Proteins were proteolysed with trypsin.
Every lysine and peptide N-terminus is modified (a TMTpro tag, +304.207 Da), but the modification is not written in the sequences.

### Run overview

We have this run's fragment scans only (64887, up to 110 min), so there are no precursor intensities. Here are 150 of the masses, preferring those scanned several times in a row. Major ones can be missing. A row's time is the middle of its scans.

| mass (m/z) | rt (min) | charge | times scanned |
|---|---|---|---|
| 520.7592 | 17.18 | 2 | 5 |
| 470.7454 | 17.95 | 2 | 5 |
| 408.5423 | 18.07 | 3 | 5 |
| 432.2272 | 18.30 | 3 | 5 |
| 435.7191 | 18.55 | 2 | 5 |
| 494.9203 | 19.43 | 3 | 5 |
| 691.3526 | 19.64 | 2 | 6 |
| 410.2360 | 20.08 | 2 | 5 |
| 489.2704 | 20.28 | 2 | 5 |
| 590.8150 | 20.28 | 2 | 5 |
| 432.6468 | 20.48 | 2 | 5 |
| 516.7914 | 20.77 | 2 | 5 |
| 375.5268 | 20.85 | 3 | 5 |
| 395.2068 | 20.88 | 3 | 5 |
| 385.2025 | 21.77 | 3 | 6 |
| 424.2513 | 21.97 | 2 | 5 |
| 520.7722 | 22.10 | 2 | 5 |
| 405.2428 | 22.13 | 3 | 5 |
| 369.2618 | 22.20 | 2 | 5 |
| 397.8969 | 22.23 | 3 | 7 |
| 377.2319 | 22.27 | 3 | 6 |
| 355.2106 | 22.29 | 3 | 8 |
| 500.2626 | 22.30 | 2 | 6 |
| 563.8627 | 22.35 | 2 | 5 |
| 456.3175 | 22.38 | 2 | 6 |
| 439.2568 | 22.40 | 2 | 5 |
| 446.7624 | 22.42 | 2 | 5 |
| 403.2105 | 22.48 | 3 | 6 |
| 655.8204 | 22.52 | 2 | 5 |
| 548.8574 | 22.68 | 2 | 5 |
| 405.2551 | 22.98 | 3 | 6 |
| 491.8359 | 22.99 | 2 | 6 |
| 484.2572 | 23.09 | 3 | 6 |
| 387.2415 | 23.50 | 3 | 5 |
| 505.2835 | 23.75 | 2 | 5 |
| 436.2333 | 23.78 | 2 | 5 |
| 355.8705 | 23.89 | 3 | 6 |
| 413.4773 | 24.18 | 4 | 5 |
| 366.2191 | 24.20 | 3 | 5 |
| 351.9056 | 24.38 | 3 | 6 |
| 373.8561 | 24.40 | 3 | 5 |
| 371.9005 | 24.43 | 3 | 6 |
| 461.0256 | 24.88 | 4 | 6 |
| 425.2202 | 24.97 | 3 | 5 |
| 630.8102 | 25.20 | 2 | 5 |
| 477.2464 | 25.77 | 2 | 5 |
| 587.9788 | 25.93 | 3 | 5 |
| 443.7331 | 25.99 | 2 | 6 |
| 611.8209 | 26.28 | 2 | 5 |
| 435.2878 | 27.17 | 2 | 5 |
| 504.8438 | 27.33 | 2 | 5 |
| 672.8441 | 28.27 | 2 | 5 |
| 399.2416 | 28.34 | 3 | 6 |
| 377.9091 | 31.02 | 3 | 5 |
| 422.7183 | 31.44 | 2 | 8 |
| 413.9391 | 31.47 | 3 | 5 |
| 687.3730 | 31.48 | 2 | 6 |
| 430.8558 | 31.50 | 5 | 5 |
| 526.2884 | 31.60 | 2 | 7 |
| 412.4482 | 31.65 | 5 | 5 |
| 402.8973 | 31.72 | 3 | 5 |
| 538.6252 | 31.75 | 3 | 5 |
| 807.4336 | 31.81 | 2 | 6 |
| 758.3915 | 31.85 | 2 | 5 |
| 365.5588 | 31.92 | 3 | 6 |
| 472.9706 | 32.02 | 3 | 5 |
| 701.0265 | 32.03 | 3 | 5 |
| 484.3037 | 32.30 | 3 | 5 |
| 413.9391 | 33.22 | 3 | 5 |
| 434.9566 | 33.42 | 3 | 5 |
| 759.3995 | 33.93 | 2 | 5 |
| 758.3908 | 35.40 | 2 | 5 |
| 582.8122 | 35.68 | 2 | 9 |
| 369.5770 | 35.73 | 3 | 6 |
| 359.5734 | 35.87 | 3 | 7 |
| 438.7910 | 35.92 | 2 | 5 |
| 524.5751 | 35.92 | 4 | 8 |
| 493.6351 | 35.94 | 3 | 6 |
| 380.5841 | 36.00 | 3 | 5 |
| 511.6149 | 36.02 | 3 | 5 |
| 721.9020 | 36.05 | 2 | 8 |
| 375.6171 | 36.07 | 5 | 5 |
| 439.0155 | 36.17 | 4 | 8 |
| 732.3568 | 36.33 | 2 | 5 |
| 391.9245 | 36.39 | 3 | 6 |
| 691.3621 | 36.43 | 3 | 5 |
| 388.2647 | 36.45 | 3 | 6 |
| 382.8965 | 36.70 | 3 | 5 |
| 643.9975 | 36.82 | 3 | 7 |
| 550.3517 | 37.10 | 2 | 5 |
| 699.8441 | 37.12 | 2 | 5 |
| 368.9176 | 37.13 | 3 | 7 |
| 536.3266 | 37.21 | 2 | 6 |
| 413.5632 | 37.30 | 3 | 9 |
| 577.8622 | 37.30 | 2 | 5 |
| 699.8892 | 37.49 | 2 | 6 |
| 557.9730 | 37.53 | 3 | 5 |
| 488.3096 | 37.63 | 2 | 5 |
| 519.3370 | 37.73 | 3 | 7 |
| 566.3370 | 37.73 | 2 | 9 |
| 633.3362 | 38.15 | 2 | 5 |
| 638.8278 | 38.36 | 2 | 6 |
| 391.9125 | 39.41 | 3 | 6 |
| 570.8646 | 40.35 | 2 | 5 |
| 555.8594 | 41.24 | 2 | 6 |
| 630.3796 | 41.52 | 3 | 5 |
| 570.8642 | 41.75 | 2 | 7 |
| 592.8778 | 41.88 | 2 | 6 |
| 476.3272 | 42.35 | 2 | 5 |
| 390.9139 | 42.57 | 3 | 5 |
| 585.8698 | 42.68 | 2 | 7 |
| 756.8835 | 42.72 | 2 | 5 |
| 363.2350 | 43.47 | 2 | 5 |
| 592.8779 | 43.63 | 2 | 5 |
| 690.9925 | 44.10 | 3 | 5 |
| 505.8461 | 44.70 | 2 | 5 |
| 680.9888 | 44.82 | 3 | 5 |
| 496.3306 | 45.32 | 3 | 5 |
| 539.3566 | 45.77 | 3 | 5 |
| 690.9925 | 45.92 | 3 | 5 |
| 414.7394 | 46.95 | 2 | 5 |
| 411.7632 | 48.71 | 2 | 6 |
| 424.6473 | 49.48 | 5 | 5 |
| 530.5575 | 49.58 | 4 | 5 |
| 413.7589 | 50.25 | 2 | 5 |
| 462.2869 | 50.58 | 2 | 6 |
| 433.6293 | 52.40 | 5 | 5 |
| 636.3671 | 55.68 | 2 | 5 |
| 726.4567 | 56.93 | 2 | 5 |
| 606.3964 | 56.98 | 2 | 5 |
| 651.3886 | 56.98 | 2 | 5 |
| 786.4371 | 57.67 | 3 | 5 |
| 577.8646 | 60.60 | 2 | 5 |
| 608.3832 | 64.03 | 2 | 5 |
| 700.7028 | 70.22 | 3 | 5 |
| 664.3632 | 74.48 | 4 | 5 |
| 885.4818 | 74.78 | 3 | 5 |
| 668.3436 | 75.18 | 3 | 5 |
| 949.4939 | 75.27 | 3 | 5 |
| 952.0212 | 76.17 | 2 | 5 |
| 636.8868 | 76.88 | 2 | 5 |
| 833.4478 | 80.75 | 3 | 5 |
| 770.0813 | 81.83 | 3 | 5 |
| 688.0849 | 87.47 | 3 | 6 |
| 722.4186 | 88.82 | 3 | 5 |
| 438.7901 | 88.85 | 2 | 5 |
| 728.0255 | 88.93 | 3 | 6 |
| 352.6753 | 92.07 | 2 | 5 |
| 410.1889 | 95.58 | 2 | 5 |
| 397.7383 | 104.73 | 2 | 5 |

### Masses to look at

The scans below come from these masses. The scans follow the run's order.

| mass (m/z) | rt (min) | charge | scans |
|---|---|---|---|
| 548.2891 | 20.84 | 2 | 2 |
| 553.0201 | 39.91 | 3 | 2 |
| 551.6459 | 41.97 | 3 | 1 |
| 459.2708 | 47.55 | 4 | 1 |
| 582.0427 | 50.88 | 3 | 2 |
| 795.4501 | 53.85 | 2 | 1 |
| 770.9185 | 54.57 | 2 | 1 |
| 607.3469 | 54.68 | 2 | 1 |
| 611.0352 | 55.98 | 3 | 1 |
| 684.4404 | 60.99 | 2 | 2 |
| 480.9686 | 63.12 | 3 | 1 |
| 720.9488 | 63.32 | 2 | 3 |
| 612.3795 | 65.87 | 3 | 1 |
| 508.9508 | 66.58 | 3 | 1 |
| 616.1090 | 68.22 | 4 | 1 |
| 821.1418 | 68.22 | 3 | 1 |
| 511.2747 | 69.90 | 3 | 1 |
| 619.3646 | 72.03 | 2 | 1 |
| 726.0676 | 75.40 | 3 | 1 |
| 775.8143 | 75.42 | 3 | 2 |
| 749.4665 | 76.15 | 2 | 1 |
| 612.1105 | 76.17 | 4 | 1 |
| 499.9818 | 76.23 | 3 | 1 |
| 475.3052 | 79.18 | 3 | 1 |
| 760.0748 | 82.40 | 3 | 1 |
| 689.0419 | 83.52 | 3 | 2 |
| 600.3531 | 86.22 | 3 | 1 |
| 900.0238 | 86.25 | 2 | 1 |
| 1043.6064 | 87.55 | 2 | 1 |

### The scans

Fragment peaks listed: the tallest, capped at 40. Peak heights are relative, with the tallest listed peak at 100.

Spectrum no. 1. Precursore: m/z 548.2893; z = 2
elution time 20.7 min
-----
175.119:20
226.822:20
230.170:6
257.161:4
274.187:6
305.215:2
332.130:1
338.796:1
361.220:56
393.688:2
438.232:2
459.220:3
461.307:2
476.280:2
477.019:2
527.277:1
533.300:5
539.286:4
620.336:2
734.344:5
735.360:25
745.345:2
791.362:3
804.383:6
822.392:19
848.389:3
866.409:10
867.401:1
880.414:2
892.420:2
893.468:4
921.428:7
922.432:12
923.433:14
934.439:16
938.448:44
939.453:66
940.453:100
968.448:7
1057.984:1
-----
Peak assignments:
y1 +R: 175.119
y2 +V: 274.187
y3 +S: 361.220
y8: 734.344
b3 +GGG: 476.280
b4 +G: 533.300
b5 +S: 620.336
b6 +D: 735.360
b7 +S: 822.392
y2-NH3: 257.161
y4-NH3: 459.220
b7-H2O: 804.383
parent-H2O 2+: 539.286
tag ion: 305.215
Hits:
1) GGGGSDSVR (0.99)

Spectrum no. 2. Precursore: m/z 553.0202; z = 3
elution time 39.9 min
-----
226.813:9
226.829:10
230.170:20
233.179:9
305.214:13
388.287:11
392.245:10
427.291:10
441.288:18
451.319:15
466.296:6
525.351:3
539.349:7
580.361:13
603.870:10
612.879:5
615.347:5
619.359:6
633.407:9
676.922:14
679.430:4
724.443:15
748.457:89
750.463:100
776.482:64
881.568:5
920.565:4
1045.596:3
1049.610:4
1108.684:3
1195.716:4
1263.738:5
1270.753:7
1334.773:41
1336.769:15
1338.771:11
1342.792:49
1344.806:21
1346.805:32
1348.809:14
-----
Peak assignments:
y1 +K: 451.319
y2 +E: 580.361
y3 +V: 679.430
y4 +P: 776.482
y6 2+ +GK: 633.407
b1 +S: 392.245
b3 +GK: 881.568
b3 2+: 441.288
b5 2+ +PV: 539.349
b6 2+ +E: 603.870
tag ion: 305.214
Hits:
1) SGKPVEK (0.99)

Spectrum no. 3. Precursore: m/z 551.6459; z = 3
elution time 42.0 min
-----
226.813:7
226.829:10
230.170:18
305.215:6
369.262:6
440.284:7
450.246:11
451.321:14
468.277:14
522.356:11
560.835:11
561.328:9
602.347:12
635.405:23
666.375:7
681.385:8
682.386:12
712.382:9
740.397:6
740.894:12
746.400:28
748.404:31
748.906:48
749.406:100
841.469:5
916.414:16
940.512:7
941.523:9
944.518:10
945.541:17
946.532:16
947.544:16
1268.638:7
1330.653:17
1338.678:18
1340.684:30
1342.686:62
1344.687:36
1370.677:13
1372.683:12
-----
Peak assignments:
y3 +QFR: 450.246
y7: 916.414
b1 2+ +K: 369.262
b5 2+: 602.347
b6 2+ +Q: 666.375
tag ion: 305.215
Hits:
1) KYSSEQFR (0.90)

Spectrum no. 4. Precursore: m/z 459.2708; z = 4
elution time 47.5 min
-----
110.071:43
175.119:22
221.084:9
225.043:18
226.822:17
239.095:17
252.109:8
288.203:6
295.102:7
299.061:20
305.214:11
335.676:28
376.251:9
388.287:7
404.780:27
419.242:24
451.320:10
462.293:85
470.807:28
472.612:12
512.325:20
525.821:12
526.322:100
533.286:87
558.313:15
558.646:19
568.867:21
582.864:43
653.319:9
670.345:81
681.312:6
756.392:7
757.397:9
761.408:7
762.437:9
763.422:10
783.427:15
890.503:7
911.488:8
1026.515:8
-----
Peak assignments:
y1 +R: 175.119
y2 +I: 288.203
y3 +M: 419.242
y4 +N: 533.286
y5 +H: 670.345
y5 2+: 335.676
y6 +I: 783.427
y7 +Q: 911.488
y8 +D: 1026.515
b1 +A: 376.251
b2 2+ +K: 404.780
b3 2+ +D: 462.293
b4 2+ +Q: 526.322
b5 2+ +I: 582.864
b7 3+ +HN: 472.612
y5-NH3: 653.319
internal HN: 252.109
imm(H): 110.071
tag ion: 305.214
Hits:
1) AKDQIHNMIR (0.99)

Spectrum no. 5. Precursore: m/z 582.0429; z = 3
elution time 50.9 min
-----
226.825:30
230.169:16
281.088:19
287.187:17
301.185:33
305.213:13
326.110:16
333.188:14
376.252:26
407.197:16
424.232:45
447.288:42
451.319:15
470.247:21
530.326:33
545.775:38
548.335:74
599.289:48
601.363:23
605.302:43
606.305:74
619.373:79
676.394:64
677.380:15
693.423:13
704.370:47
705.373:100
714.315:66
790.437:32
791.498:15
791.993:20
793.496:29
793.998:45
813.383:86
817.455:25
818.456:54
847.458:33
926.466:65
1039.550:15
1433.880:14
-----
Peak assignments:
y1 +K: 451.319
tag ion: 305.213
Hits:
1) EINVTKK (0.60)
2) none of these (0.40)
Probably co-isolated: DGEVIIVDEHTGR/3 at m/z 581.98, with y3 333.188, y4 470.247, y5 599.289, b3 606.305, b4 705.373, y6 714.315, y7 813.383, b5 818.456, y8 926.466, y9 1039.550

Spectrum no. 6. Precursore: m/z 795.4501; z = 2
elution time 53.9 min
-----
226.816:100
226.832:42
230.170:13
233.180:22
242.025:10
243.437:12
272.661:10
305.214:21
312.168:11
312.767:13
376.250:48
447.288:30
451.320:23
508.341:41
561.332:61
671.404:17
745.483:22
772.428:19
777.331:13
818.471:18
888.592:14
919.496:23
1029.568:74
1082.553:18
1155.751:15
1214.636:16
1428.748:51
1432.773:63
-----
Peak assignments:
y1 +K: 451.320
y2 +G: 508.341
y3 +Y: 671.404
y4 +F: 818.471
y6 +PN: 1029.568
y8 +AN: 1214.636
b1 +A: 376.250
b2 +A: 447.288
b3 +N: 561.332
b5 +PN: 772.428
b6 +F: 919.496
b7 +Y: 1082.553
tag ion: 305.214
Hits:
1) AANPNFYGK (0.99)

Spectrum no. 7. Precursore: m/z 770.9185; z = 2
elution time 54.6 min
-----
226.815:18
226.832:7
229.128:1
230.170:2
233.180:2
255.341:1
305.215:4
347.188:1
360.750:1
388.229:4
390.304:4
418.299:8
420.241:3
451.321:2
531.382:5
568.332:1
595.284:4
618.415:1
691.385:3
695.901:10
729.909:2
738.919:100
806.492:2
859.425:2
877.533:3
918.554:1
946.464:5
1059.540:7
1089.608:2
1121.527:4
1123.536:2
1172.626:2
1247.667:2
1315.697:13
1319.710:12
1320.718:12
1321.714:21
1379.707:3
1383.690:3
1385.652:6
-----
Peak assignments:
y4: 388.229
y11: 1123.536
b1 +L: 418.299
b2 +L: 531.382
b3 +S: 618.415
b5 +TS: 806.492
b6 +A: 877.533
y2-NH3: 229.128
y9-CH4SO: 859.425
y10-CH4SO: 946.464
y11-CH4SO: 1059.540
b8-CH4SO: 1089.608
a1: 390.304
parent-CH4SO 2+: 738.919
tag ion: 305.215
Hits:
1) LLSTSAM[+15.9949]EAAAR (0.90)

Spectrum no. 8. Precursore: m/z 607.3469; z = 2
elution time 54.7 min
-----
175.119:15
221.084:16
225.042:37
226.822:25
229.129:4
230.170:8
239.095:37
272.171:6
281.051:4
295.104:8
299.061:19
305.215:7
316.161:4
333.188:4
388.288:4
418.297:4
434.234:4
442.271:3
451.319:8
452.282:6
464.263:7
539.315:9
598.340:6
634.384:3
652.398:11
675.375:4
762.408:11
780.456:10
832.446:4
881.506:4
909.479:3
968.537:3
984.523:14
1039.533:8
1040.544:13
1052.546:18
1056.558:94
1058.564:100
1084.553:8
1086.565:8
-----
Peak assignments:
y1 +R: 175.119
y3 +SA: 333.188
y4 +T: 434.234
y6 +LQ: 675.375
y7 +S: 762.408
b1 +F: 452.282
b2 +S: 539.315
b3 +L: 652.398
b4 +Q: 780.456
b5 +T: 881.506
b6 +S: 968.537
y2-NH3: 229.129
y3-NH3: 316.161
b3-H2O: 634.384
parent-H2O 2+: 598.340
tag ion: 305.215
Hits:
1) FSLQTSAR (0.99)

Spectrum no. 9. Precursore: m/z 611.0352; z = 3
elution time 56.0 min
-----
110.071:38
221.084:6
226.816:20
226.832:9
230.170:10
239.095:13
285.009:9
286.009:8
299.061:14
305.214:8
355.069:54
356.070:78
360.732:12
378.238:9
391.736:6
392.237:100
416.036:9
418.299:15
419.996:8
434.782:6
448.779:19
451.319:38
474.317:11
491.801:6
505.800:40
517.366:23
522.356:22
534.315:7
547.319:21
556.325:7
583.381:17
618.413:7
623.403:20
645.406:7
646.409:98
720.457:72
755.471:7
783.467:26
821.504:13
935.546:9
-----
Peak assignments:
y1 +K: 451.319
y2 +A: 522.356
y3 +T: 623.403
y4 +P: 720.457
y4 2+: 360.732
y5 +T: 821.504
y6 +N: 935.546
b1 +L: 418.299
b2 +V: 517.366
b3 +E: 646.409
b4 +H: 783.467
b4 2+: 392.237
b5 2+ +L: 448.779
b6 2+ +N: 505.800
b7 2+ +T: 556.325
b7-H2O 2+: 547.319
a3: 618.413
a4: 755.471
imm(H): 110.071
tag ion: 305.214
Hits:
1) LVEHLNTPTAK (0.99)

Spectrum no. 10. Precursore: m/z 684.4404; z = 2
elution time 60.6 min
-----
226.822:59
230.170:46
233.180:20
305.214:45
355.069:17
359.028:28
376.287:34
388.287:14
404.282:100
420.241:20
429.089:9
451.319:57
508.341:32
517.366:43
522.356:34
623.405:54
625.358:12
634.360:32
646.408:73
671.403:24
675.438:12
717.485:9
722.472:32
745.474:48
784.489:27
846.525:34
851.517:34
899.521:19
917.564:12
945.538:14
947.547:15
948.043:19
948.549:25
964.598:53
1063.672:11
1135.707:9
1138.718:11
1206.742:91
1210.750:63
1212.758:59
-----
Peak assignments:
y1 +K: 451.319
y2 +A: 522.356
y3 +T: 623.405
y4 +V: 722.472
y5 +E: 851.517
y6 +I: 964.598
b1 +V: 404.282
b2 +I: 517.366
b3 +E: 646.408
b4 +V: 745.474
b5 +T: 846.525
b6 +A: 917.564
a1: 376.287
a4: 717.485
parent-H2O 2+: 675.438
tag ion: 305.214
Hits:
1) VIEVTAK (0.99)

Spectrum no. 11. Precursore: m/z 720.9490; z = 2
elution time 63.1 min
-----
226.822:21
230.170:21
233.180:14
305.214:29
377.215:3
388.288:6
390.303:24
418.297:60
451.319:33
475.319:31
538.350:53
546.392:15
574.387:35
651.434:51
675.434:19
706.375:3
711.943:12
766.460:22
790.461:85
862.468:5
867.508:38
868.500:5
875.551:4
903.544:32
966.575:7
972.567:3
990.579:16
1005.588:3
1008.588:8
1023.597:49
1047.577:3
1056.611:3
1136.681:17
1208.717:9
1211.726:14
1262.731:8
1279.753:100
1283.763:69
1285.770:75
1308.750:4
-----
Peak assignments:
y1 +K: 451.319
y2 +S: 538.350
y3 +I: 651.434
y4 +D: 766.460
y5 +T: 867.508
y6 +V: 966.575
y7 +G: 1023.597
b1 +L: 418.297
b2 +G: 475.319
b3 +V: 574.387
b4 +T: 675.434
b5 +D: 790.461
b6 +I: 903.544
b7 +S: 990.579
y7-H2O: 1005.588
b7-H2O: 972.567
a1: 390.303
a3: 546.392
a6: 875.551
parent-H2O 2+: 711.943
tag ion: 305.214
Hits:
1) LGVTDISK (0.99)

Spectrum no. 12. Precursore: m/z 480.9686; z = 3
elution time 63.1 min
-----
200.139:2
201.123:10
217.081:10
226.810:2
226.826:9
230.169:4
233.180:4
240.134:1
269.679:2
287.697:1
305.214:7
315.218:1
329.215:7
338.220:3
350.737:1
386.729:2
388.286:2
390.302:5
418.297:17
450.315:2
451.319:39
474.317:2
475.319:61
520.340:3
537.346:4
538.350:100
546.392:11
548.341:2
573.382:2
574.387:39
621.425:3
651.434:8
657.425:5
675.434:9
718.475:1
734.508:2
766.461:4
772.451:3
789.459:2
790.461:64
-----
The same neutral mass as scan 11, at another charge and at about the same time. Recurring here: that scan's b2, b3, b4, b5, y1, y2, y3 and y4.
Peak assignments:
y1 +K: 451.319
y2 +S: 538.350
y2 2+: 269.679
y3 +I: 651.434
y4 +D: 766.461
b1 +L: 418.297
b2 +G: 475.319
b3 +V: 574.387
b4 +T: 675.434
b5 +D: 790.461
y2-H2O: 520.340
b4-H2O: 657.425
b5-H2O: 772.451
a1: 390.302
a3: 546.392
internal VT: 201.123
internal TD: 217.081
tag ion: 305.214
Hits:
1) LGVTDISK (0.99)

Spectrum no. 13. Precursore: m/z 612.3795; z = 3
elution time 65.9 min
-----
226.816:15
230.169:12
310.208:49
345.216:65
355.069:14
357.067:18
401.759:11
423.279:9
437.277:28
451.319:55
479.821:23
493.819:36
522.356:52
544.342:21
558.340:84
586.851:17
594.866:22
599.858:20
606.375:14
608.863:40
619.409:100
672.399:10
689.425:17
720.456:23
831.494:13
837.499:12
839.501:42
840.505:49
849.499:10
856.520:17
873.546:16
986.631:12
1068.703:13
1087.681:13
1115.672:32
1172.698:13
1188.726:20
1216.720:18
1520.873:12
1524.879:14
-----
Peak assignments:
y1 +K: 451.319
y2 +A: 522.356
y3 +P: 619.409
y3 2+: 310.208
y4 +T: 720.456
y5 +E: 849.499
b3 +RLD: 689.425
b3 2+: 345.216
b4 2+ +L: 401.759
b5 +A: 873.546
b5 2+: 437.277
b6 +L: 986.631
b6 2+: 493.819
b7 +E: 1115.672
b7 2+: 558.340
b8 +T: 1216.720
b8 2+: 608.863
y5-H2O: 831.494
b3-NH3: 672.399
b5-NH3: 856.520
b8-H2O 2+: 599.858
a7: 1087.681
a8: 1188.726
parent-H2O 3+: 606.375
Hits:
1) RLDLALETPAK (0.99)

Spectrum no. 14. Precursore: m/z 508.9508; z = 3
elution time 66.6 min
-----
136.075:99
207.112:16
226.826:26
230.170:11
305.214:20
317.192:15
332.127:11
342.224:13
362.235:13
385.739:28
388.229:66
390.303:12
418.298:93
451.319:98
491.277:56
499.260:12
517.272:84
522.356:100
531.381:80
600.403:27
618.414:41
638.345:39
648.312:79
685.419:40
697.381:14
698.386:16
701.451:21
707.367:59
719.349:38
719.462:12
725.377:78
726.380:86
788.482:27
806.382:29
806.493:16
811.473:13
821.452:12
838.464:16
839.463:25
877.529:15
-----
Relative to scan 7, this peptide measures about 15.99 Da lighter. The peaks in common include scan 7's b1, b2, b3, b5, b6 and y4.
Peak assignments:
y3 +AAR: 317.192
y4 +A: 388.229
y5 +E: 517.272
y6 +M: 648.312
y7 +A: 719.349
y8 +S: 806.382
b1 +L: 418.298
b2 +L: 531.381
b3 +S: 618.414
b4 +T: 719.462
b5 +S: 806.493
b6 +A: 877.529
y5-H2O: 499.260
b3-H2O: 600.403
b4-H2O: 701.451
b5-H2O: 788.482
a1: 390.303
internal AME: 332.127
tag ion: 305.214
Hits:
1) LLSTSAMEAAAR (0.99)
Probably co-isolated: GEFSIYAK/3 at m/z 508.30, with y1 451.319, b2 491.277, y2 522.356, b3 638.345, y3 685.419, b4 725.377, b5 838.464

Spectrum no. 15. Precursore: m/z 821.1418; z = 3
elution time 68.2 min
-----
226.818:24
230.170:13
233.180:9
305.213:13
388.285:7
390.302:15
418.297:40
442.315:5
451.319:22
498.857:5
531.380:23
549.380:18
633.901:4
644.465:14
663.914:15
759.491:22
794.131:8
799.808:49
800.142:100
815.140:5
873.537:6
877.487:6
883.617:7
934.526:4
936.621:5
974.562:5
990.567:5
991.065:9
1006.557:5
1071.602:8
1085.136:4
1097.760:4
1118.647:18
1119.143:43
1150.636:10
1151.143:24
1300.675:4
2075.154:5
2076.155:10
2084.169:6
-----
Peak assignments:
y1 +K: 451.319
y2 +K: 883.617
y2 2+: 442.315
y3 2+ +L: 498.857
y4 +T: 1097.760
y4 2+: 549.380
y6 2+ +ND: 663.914
b1 +I: 418.297
b2 +L: 531.380
b3 +L: 644.465
b4 +D: 759.491
b5 +N: 873.537
b7-CH4SO: 1071.602
b9-CH4SO: 1300.675
a1: 390.302
parent-CH4SO 3+: 799.808
parent-H2O 3+: 815.140
tag ion: 305.213
parent-CH4SO 3+ iso1: 800.142
Hits:
1) ILLDNM[+15.9949]DNDTLKK (0.99)

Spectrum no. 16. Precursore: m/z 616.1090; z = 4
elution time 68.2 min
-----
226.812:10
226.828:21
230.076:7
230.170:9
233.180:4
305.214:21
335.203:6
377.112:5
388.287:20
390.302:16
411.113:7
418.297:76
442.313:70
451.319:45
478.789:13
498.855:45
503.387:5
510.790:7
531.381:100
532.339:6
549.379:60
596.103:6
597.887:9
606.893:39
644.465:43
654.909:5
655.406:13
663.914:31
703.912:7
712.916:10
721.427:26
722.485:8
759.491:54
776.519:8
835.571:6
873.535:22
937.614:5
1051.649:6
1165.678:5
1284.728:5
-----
The same neutral mass as scan 15, at another charge and at about the same time. Recurring here: scan 15's b3, b4, b5, y1, y2 2+, y3 2+, y4 2+ and y6 2+.
Peak assignments:
y1 +K: 451.319
y2 2+ +K: 442.313
y3 2+ +L: 498.855
y4 2+ +T: 549.379
y5 2+ +D: 606.893
y6 2+ +N: 663.914
y7 2+ +D: 721.427
b1 +I: 418.297
b2 +L: 531.381
b3 +L: 644.465
b4 +D: 759.491
b5 +N: 873.535
y5-H2O 2+: 597.887
y6-H2O 2+: 654.909
y6-NH3 2+: 655.406
y7-NH3 2+: 712.916
a1: 390.302
a2: 503.387
internal DN: 230.076
internal DNM[+15.9949]: 377.112
tag ion: 305.214
Hits:
1) ILLDNM[+15.9949]DNDTLKK (0.99)

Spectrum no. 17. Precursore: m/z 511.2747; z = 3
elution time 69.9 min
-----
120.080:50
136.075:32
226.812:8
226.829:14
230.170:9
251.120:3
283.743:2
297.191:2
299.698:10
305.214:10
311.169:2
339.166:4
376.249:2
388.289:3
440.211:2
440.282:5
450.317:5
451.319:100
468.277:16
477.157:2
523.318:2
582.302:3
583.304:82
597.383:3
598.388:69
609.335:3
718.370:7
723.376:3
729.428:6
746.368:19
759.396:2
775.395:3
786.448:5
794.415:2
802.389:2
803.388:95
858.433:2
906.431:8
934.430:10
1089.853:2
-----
Peak assignments:
y1 +K: 451.319
y2 +F: 598.388
y2 2+: 299.698
y3 +M: 729.428
y4 +G: 786.448
b1 +Y: 468.277
b2 +D: 583.304
b3 +Y: 746.368
b4 +G: 803.388
b5 +M: 934.430
a1: 440.282
a3: 718.370
a4: 775.395
a5: 906.431
imm(F): 120.080
imm(Y): 136.075
tag ion: 305.214
Hits:
1) YDYGMFK (0.99)

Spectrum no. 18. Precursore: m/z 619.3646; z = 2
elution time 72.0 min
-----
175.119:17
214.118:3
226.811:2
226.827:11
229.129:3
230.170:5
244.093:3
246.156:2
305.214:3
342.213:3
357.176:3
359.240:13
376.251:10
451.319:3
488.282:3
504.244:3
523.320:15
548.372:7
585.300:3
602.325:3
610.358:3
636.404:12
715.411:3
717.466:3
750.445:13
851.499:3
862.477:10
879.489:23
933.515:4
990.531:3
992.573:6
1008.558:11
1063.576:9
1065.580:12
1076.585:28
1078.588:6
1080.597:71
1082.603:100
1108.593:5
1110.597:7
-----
Peak assignments:
y1 +R: 175.119
y2 +A: 246.156
y3 +L: 359.240
y4 +E: 488.282
y5 +N: 602.325
y6 +L: 715.411
y7 +F: 862.477
b1 +A: 376.251
b2 +F: 523.320
b3 +L: 636.404
b4 +N: 750.445
b5 +E: 879.489
b6 +L: 992.573
y2-NH3: 229.129
y3-NH3: 342.213
y5-NH3: 585.300
a5: 851.499
parent-H2O 2+: 610.358
internal LNE: 357.176
internal FLNE: 504.244
tag ion: 305.214
Hits:
1) AFLNELAR (0.99)

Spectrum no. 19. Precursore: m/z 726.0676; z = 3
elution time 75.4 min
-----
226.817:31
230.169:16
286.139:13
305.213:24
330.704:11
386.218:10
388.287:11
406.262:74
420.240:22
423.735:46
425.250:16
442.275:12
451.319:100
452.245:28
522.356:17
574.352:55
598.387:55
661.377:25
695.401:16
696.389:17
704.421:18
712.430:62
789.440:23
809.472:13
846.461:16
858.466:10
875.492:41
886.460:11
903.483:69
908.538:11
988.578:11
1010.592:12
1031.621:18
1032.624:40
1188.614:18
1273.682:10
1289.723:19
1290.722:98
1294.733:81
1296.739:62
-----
Peak assignments:
y1 +K: 451.319
y2 +F: 598.387
y3 +N: 712.430
y4 +Y: 875.492
y5 +L: 988.578
b1 +T: 406.262
b3 +PA: 574.352
b4 +S: 661.377
b5 +Q: 789.440
b6 +G: 846.461
b7 +G: 903.483
b10 +IGD: 1188.614
y3-NH3: 695.401
y4-NH3: 858.466
b7-NH3: 886.460
internal IGD: 286.139
tag ion: 305.213
Hits:
1) TPASQGGIGDLYNFK (0.99)

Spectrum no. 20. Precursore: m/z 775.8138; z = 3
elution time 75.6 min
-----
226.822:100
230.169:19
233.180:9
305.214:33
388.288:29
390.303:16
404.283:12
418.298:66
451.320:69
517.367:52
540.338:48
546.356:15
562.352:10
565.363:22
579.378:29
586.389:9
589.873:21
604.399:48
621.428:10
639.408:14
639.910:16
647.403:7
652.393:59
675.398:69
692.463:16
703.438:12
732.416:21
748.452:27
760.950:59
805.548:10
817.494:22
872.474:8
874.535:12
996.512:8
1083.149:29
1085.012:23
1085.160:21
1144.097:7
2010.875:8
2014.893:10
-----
Peak assignments:
y1 +K: 451.320
y2 +Q: 579.378
y3 +I: 692.463
y4 +L: 805.548
b1 +V: 404.283
b4 2+ +KQD: 540.338
b5 2+ +V: 589.873
b6 2+ +V: 639.408
b7 2+ +Q: 703.438
b8 2+ +D: 760.950
b9 2+ +L: 817.494
y2-NH3: 562.352
tag ion: 305.214
b6 2+ iso1: 639.910
Hits:
1) VKQDVVQDLIQK (0.99)

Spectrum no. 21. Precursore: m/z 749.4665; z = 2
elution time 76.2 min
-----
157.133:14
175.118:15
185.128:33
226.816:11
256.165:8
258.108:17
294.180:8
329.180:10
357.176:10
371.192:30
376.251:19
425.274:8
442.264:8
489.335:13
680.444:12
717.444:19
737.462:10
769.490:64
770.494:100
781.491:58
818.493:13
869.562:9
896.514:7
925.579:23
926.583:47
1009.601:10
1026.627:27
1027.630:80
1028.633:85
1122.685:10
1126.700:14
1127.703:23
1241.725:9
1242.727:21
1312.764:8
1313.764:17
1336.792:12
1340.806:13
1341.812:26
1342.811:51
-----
Peak assignments:
y1 +R: 175.118
y6: 680.444
y7 +T: 781.491
y8 +D: 896.514
y9 +I: 1009.601
y10 +I: 1122.685
b1 +A: 376.251
b2 +I: 489.335
b4 +ID: 717.444
b5 +T: 818.493
Hits:
1) AIIDTPPVLVR (0.99)

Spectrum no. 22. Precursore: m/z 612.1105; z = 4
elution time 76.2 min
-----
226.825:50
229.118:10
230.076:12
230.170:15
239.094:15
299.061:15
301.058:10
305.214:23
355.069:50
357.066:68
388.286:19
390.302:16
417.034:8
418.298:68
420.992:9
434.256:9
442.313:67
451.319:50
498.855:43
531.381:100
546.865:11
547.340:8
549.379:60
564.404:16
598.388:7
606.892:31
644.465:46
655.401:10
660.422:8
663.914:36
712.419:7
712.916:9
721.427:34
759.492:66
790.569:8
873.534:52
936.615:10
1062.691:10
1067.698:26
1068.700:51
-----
Relative to scan 15, the neutral mass is about 15.99 Da lighter. Shared peaks include that scan's b3, b4, b5, y1, y2 2+, y3 2+, y4 2+ and y6 2+.
Peak assignments:
y1 +K: 451.319
y2 2+ +K: 442.313
y3 2+ +L: 498.855
y4 2+ +T: 549.379
y5 2+ +D: 606.892
y6 2+ +N: 663.914
y7 2+ +D: 721.427
b1 +I: 418.298
b2 +L: 531.381
b3 +L: 644.465
b4 +D: 759.492
b5 +N: 873.534
y6-NH3 2+: 655.401
y7-H2O 2+: 712.419
y7-NH3 2+: 712.916
a1: 390.302
internal LD: 229.118
internal DN: 230.076
tag ion: 305.214
Hits:
1) ILLDNMDNDTLKK (0.99)

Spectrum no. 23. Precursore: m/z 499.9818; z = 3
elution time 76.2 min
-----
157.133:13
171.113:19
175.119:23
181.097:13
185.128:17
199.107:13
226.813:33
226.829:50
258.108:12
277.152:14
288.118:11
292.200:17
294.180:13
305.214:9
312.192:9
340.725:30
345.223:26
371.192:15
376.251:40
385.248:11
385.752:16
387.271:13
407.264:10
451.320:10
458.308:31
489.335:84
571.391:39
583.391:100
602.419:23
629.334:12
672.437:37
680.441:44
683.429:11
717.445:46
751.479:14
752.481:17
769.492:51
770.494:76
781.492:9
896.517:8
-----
The same neutral mass as scan 21, in a different charge state and at about the same time. The peaks in common include scan 21's b1, b2, b4, y1, y6, y7 and y8.
Peak assignments:
y1 +R: 175.119
y3 +LV: 387.271
y5 +PV: 583.391
y5 2+: 292.200
y6 +P: 680.441
y6 2+: 340.725
y7 +T: 781.492
y8 +D: 896.517
b1 +A: 376.251
b2 +I: 489.335
b3 +I: 602.419
b4 +D: 717.445
internal TP-CO: 171.113
internal TP-H2O: 181.097
internal TP: 199.107
internal PPV: 294.180
internal PPVL: 407.264
tag ion: 305.214
Hits:
1) AIIDTPPVLVR (0.99)

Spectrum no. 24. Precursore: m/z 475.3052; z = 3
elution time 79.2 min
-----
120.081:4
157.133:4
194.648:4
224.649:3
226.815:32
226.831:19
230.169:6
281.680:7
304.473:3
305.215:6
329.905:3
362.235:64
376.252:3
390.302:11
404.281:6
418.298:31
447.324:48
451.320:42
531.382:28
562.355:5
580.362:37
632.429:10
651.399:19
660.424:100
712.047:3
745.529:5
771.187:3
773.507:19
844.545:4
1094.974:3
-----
Peak assignments:
y1 +K: 451.320
y2 +E: 580.362
y3 +A: 651.399
b1 +L: 418.298
b2 +L: 531.382
b3 +E: 660.424
b4 +L: 773.507
b5 +A: 844.545
y2-H2O: 562.355
y2-H2O 2+: 281.680
a1: 390.302
a3: 632.429
tag ion: 305.215
Hits:
1) LLELAEK (0.75)
2) ILEIAEK (0.25)
Mass alone cannot separate the I and L versions.

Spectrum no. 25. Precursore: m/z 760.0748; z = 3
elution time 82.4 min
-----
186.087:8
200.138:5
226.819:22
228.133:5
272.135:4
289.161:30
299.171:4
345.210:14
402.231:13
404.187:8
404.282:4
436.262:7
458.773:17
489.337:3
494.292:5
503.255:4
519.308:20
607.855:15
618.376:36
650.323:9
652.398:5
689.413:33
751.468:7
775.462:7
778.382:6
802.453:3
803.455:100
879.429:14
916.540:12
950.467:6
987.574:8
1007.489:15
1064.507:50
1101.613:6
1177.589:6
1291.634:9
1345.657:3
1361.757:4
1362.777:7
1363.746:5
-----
Peak assignments:
y2 +NR: 289.161
y3 +D: 404.187
y4 +V: 503.255
y5 +F: 650.323
y6 +Q: 778.382
y7 +T: 879.429
y8 +A: 950.467
y9 +G: 1007.489
y10 +G: 1064.507
y11 +L: 1177.589
y12 +N: 1291.634
b1 +V: 404.282
b2 +D: 519.308
b3 +V: 618.376
b4 +A: 689.413
b5 +N: 803.455
b6 +I: 916.540
b7 +A: 987.574
b8 +N: 1101.613
y2-NH3: 272.135
a5: 775.462
internal AN: 186.087
internal NI-CO: 200.138
internal NI: 228.133
internal ANI: 299.171
Hits:
1) VDVANIANLGGATQFVDNR (0.99)

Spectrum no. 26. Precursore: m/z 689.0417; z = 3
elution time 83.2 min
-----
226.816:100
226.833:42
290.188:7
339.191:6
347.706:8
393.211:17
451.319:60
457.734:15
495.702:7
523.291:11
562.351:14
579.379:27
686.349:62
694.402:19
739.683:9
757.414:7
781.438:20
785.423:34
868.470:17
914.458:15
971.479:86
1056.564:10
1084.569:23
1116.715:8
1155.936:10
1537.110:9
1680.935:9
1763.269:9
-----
Peak assignments:
y1 +K: 451.319
y2 +Q: 579.379
y2 2+: 290.188
y3 +N[+0.9840]: 694.402
y3 2+: 347.706
y4 +S: 781.438
y5 +S: 868.470
b2 +MS: 523.291
b3 +Y: 686.349
b4 +V: 785.423
b5 +E: 914.458
b6 +G: 971.479
b7 +L: 1084.569
y2-NH3: 562.351
y3-NH3 2+: 339.191
Hits:
1) MSYVEGLLSSN[+0.9840]QK (0.98)

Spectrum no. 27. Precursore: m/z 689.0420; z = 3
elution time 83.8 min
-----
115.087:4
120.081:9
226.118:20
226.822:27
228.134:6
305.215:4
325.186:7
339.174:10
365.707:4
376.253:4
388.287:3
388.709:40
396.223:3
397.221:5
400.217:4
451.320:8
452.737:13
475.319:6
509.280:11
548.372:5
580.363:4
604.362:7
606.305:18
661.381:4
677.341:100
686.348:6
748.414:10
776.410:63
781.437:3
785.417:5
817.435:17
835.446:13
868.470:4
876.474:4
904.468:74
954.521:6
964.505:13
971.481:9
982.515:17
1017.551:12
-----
Same precursor as scan 26. A modification may sit on another residue here, which would move the fragments between the two sites. Shared peaks include that scan's b3, b4, b6, y1, y4 and y5.
Peak assignments:
y1 +K: 451.320
y2 +Q[+0.9840]: 580.363
y4 +SN: 781.437
y5 +S: 868.470
b3 +MSY: 686.348
b4 +V: 785.417
b6 +EG: 971.481
tag ion: 305.215
Hits:
1) MSYVEGLLSSNQ[+0.9840]K (0.85)
2) none of these (0.15)

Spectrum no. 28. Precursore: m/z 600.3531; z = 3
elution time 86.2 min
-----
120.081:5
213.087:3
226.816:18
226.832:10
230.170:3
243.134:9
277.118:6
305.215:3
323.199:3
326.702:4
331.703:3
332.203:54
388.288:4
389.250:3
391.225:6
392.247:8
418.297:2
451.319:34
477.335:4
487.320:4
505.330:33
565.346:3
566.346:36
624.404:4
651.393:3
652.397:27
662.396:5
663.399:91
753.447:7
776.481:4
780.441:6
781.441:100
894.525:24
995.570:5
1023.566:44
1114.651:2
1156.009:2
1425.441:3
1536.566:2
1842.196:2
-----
Peak assignments:
y1 +K: 451.319
y2 +D: 566.346
y3 +P: 663.399
y3 2+: 332.203
y4 +L: 776.481
b1 +S: 392.247
b2 +I: 505.330
b3 +F: 652.397
b4 +E: 781.441
b5 +L: 894.525
b6 +E: 1023.566
y3-H2O 2+: 323.199
b2-H2O: 487.320
a2: 477.335
a3: 624.404
a4: 753.447
a6: 995.570
internal PD: 213.087
internal EL: 243.134
internal FE: 277.118
imm(F): 120.081
tag ion: 305.215
Hits:
1) SIFELELPDK (0.99)

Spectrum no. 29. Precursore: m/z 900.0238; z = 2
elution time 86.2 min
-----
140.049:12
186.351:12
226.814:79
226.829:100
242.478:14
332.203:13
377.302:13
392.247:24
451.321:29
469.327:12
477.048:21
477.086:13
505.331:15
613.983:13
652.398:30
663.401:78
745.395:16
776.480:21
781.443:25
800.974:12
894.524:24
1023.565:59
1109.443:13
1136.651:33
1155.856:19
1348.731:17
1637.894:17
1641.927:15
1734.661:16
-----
Same neutral mass as scan 28, at another charge and at about the same time. Shared peaks include that scan's b2, b3, b4, b5, b6, y1, y3 and y4.
Peak assignments:
y1 +K: 451.321
y3 +PD: 663.401
y4 +L: 776.480
b1 +S: 392.247
b2 +I: 505.331
b3 +F: 652.398
b4 +E: 781.443
b5 +L: 894.524
b6 +E: 1023.565
b7 +L: 1136.651
b9 +PD: 1348.731
Hits:
1) SIFELELPDK (0.99)

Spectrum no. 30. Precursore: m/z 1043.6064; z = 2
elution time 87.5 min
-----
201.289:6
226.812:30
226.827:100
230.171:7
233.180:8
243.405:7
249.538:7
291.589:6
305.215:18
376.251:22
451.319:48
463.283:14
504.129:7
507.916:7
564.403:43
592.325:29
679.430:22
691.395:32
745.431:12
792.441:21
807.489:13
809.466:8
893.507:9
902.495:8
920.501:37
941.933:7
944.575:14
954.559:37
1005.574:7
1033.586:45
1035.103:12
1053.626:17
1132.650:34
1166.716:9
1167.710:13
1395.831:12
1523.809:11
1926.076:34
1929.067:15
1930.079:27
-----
Peak assignments:
y1 +K: 451.319
y2 +L: 564.403
y3 +D: 679.430
y4 +Q: 807.489
y5 +F: 954.559
y6 +V: 1053.626
y7 +L: 1166.716
b1 +A: 376.251
b2 +S: 463.283
b3 +E: 592.325
b4 +V: 691.395
b5 +T: 792.441
b6 +Q: 920.501
b7 +L: 1033.586
b8 +V: 1132.650
b6-H2O: 902.495
tag ion: 305.215
y7 iso1: 1167.710
Hits:
1) ASEVTQLVFQDLK (0.99)

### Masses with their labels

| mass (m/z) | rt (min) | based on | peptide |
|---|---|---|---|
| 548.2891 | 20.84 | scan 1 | GGGGSDSVR |
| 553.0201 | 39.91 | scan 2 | SGKPVEK |
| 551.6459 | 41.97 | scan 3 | KYSSEQFR |
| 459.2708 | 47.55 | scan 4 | AKDQIHNMIR |
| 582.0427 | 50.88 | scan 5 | EINVTKK (uncertain) |
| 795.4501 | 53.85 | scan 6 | AANPNFYGK |
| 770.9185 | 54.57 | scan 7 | LLSTSAM[+15.9949]EAAAR |
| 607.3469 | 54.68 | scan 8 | FSLQTSAR |
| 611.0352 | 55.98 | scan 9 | LVEHLNTPTAK |
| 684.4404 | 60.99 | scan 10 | VIEVTAK |
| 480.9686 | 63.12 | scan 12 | LGVTDISK |
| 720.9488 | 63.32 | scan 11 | LGVTDISK |
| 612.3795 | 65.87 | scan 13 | RLDLALETPAK |
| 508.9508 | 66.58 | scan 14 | LLSTSAMEAAAR |
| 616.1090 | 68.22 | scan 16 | ILLDNM[+15.9949]DNDTLKK |
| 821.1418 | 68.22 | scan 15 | ILLDNM[+15.9949]DNDTLKK |
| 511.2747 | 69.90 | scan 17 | YDYGMFK |
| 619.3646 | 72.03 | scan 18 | AFLNELAR |
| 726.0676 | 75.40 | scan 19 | TPASQGGIGDLYNFK |
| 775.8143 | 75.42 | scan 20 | VKQDVVQDLIQK |
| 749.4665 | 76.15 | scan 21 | AIIDTPPVLVR |
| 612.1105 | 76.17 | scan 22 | ILLDNMDNDTLKK |
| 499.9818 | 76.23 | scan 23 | AIIDTPPVLVR |
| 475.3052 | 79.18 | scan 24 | LLELAEK (I or L uncertain) |
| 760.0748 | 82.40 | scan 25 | VDVANIANLGGATQFVDNR |
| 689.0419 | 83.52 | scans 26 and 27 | MSYVEGLLSSN[+0.9840]QK |
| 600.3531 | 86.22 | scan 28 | SIFELELPDK |
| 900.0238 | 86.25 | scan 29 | SIFELELPDK |
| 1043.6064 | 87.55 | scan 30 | ASEVTQLVFQDLK |